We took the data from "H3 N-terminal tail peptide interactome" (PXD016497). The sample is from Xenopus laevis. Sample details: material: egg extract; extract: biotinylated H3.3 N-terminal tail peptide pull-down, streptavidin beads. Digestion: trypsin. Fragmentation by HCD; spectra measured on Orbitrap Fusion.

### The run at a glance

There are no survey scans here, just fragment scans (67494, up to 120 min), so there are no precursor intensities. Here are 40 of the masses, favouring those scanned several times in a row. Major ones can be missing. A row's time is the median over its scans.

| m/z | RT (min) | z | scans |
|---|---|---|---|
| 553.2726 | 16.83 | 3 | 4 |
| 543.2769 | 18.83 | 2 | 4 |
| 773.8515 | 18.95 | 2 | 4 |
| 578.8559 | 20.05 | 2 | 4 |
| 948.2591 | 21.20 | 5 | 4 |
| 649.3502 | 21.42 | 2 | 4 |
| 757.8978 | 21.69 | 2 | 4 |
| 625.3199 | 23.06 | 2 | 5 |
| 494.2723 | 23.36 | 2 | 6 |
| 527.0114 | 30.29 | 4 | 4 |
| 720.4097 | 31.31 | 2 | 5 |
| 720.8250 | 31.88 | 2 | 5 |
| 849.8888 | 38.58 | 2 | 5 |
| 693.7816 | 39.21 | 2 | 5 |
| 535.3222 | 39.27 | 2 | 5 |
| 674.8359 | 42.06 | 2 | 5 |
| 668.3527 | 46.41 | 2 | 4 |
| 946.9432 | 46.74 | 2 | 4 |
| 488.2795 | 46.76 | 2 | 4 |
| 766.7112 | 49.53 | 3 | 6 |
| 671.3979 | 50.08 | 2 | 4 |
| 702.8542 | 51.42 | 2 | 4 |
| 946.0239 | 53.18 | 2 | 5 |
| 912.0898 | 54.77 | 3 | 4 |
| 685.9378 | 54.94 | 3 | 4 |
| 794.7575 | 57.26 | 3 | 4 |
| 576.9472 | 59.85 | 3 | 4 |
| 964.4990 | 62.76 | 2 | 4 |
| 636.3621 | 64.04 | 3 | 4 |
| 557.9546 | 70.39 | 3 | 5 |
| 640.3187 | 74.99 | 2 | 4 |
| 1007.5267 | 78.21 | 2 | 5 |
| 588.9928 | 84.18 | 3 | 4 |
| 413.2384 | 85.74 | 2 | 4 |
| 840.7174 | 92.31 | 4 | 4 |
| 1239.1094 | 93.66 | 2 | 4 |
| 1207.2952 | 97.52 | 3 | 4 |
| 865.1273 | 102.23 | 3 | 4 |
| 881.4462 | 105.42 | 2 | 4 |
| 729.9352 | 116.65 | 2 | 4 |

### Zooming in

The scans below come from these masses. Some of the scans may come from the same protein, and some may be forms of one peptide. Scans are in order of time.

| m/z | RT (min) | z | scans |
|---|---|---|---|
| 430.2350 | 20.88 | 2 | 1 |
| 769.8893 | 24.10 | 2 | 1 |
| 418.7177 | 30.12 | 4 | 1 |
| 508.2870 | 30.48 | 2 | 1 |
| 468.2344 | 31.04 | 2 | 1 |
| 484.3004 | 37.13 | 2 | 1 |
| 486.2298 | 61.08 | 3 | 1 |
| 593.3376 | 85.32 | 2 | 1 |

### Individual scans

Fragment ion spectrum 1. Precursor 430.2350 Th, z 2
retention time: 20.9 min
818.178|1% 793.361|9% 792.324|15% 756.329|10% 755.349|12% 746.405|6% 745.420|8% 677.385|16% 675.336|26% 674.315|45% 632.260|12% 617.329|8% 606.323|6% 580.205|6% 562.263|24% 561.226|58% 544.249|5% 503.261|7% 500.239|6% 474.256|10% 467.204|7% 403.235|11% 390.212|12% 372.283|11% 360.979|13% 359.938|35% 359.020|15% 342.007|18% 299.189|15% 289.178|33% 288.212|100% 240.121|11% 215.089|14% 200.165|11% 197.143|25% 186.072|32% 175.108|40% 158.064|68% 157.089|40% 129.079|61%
Matched peaks: y2 at 288.212 | y3 at 403.235 | y4 at 474.256 | y7 at 745.420
Peptide call: NALSADLR, probability 90%
From: Aminopeptidase (LOC733291, A4IFW8)

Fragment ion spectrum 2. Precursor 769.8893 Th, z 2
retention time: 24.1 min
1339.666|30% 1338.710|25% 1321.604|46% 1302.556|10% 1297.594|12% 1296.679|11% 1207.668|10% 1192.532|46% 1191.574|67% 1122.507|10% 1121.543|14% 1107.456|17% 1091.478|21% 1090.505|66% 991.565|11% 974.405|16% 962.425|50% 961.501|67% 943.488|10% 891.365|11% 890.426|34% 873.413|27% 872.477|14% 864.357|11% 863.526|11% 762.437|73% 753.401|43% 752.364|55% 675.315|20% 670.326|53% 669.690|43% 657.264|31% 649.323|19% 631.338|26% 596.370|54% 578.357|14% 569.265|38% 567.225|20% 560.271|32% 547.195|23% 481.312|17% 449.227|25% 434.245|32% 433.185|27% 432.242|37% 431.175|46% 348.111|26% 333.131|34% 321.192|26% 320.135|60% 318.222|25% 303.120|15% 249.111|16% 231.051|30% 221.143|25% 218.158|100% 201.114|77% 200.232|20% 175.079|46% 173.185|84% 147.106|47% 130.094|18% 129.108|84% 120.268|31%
Matched peaks: y1 at 147.106 | y2 at 218.158 | y4 at 432.242 | y8 at 890.426 | y9 at 961.501 | y10 at 1090.505 | y11 at 1191.574 | b2 at 201.114 | b4 at 449.227 | b6 at 649.323 | b12 at 1321.604 | y8-H2O at 872.477 | y8-NH3 at 873.413 | y9-H2O at 943.488 | b5-H2O at 560.271
Peptide call: SLFTEAQSKDVDAK, probability 90%
From: Sulfotransferase (XELAEV_18026758mg, A0A974CUZ1)

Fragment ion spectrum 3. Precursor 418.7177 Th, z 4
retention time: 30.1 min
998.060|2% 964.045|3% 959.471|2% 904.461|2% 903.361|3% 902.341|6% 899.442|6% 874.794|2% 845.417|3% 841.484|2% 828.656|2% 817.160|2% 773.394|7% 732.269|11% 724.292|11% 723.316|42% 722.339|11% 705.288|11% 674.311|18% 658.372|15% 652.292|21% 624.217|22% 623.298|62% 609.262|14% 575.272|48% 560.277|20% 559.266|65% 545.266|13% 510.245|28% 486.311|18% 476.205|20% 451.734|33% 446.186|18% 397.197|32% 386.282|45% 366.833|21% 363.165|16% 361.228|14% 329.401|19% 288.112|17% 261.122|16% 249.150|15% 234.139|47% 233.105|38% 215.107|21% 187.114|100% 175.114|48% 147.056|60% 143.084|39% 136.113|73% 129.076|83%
Matched peaks: y2 at 234.139 | y3 at 397.197 | y4 at 560.277 | y7 at 899.442 | b7 at 674.311 | b8 at 773.394 | b9^2 at 451.734 | y9-H2O^2 at 559.266
Peptide call: GLSAHAHVELPYYSK, probability 90%
From: Origin recognition complex subunit 5 (orc5.L, Q4V867)

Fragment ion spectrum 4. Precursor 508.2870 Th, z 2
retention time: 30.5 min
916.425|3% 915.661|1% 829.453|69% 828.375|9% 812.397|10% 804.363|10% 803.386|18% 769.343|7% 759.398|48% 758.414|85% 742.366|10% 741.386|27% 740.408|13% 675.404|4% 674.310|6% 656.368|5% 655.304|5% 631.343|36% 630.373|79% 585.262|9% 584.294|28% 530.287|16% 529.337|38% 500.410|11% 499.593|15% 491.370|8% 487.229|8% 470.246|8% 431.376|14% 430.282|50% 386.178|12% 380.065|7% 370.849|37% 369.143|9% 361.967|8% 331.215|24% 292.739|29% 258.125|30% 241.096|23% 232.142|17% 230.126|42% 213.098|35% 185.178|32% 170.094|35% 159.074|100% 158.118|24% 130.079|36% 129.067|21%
Matched peaks: y2 at 232.142 | y3 at 331.215 | y4 at 430.282 | y5 at 529.337 | y6 at 630.373 | b2 at 258.125 | b3 at 386.178 | b4 at 487.229 | b3-NH3 at 369.143 | a2 at 230.126
Peptide call: WAQTVVVGR, probability 99%
From: acetyl-CoA carboxylase (LOC108715603, A0A1L8HZX3)

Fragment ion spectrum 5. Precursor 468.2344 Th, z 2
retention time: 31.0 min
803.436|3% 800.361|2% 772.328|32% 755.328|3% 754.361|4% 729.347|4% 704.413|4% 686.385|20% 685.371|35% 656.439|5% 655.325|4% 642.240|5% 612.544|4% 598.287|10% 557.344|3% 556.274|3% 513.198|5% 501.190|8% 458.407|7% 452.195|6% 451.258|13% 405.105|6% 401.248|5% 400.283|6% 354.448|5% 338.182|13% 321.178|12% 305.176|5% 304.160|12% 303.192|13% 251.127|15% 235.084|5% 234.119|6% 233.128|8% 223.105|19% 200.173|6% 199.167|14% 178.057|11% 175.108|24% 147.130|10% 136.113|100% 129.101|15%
Matched peaks: y2 at 338.182 | y3 at 451.258 | y5 at 685.371 | b5 at 598.287 | y6-H2O at 754.361 | a2 at 223.105 | y5 M+1 at 686.385
Peptide call: YSSFIYR, probability 99%
From: Late histone H2B.2.2 (XB5731801.S, A0A1L8ENU1)

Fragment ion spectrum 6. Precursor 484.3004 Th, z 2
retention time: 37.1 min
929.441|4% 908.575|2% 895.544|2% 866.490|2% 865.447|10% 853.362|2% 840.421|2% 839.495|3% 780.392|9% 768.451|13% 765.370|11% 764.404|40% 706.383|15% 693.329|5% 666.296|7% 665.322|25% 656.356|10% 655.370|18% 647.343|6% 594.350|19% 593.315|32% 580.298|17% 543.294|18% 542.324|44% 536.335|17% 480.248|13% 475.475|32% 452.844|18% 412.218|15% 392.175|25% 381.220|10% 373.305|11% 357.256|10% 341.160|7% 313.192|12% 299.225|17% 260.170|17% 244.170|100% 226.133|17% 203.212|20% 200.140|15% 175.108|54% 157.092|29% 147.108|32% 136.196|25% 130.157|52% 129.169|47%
Matched peaks: y2 at 244.170 | y3 at 357.256 | b3 at 313.192
Peptide call: QALIANIPK, probability 99%
From: Piwi-like protein 1 (XELAEV_18014073mg, A0A974DSV2)

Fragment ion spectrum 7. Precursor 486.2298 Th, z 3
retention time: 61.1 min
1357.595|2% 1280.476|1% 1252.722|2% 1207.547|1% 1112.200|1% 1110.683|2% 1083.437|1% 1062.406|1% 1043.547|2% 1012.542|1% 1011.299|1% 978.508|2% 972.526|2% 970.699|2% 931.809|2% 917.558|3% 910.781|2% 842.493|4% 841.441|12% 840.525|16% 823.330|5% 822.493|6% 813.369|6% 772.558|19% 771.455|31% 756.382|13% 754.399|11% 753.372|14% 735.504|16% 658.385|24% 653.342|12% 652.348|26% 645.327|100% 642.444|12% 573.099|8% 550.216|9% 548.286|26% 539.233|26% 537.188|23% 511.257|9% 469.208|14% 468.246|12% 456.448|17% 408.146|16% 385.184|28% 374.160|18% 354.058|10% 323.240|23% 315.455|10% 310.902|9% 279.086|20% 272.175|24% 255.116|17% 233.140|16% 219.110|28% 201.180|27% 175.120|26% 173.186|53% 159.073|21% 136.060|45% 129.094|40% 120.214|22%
Matched peaks: y1 at 175.120 | y2 at 272.175 | b3 at 408.146 | b4 at 537.188 | y6-NH3 at 756.382
Peptide call: YDEEFQPYLPR, probability 90%
From: Exportin-2 (cse1l, Q6GMY9)

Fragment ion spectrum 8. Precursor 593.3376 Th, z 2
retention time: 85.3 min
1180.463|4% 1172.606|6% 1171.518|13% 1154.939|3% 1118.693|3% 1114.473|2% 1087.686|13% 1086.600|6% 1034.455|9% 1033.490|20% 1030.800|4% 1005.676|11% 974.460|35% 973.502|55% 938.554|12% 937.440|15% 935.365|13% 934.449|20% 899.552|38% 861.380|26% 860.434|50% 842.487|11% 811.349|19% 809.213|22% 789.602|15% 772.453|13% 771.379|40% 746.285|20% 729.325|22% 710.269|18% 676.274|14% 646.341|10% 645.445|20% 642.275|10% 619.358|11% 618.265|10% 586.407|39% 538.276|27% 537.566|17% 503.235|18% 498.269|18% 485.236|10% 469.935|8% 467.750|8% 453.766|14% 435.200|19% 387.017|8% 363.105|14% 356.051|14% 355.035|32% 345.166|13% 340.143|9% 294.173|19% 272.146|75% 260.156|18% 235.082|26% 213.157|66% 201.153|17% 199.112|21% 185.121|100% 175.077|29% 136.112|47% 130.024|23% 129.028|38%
Matched peaks: y2 at 294.173 | y4 at 498.269 | y7 at 860.434 | y8 at 973.502 | y9 at 1086.600 | b2 at 213.157
Peptide call: VLLNTFGFFK, probability 99%
From: Protein GPR107 (gpr107.L, A0A8J0U600)

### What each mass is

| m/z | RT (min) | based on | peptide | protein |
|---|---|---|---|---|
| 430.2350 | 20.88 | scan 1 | NALSADLR | Aminopeptidase (A4IFW8) |
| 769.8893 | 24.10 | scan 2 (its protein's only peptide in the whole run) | SLFTEAQSKDVDAK | Sulfotransferase (A0A974CUZ1) (rests on one peptide) |
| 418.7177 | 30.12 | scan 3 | GLSAHAHVELPYYSK | orc5.L |
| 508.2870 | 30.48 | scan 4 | WAQTVVVGR | acetyl-CoA carboxylase (A0A1L8HZX3) |
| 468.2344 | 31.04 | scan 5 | YSSFIYR | Late histone H2B.2.2 (A0A1L8ENU1) |
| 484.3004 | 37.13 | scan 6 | QALIANIPK | Piwi-like protein 1 (A0A974DSV2) |
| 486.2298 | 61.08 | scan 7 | YDEEFQPYLPR | cse1l |
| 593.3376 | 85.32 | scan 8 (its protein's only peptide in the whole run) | VLLNTFGFFK | gpr107.L (rests on one peptide) |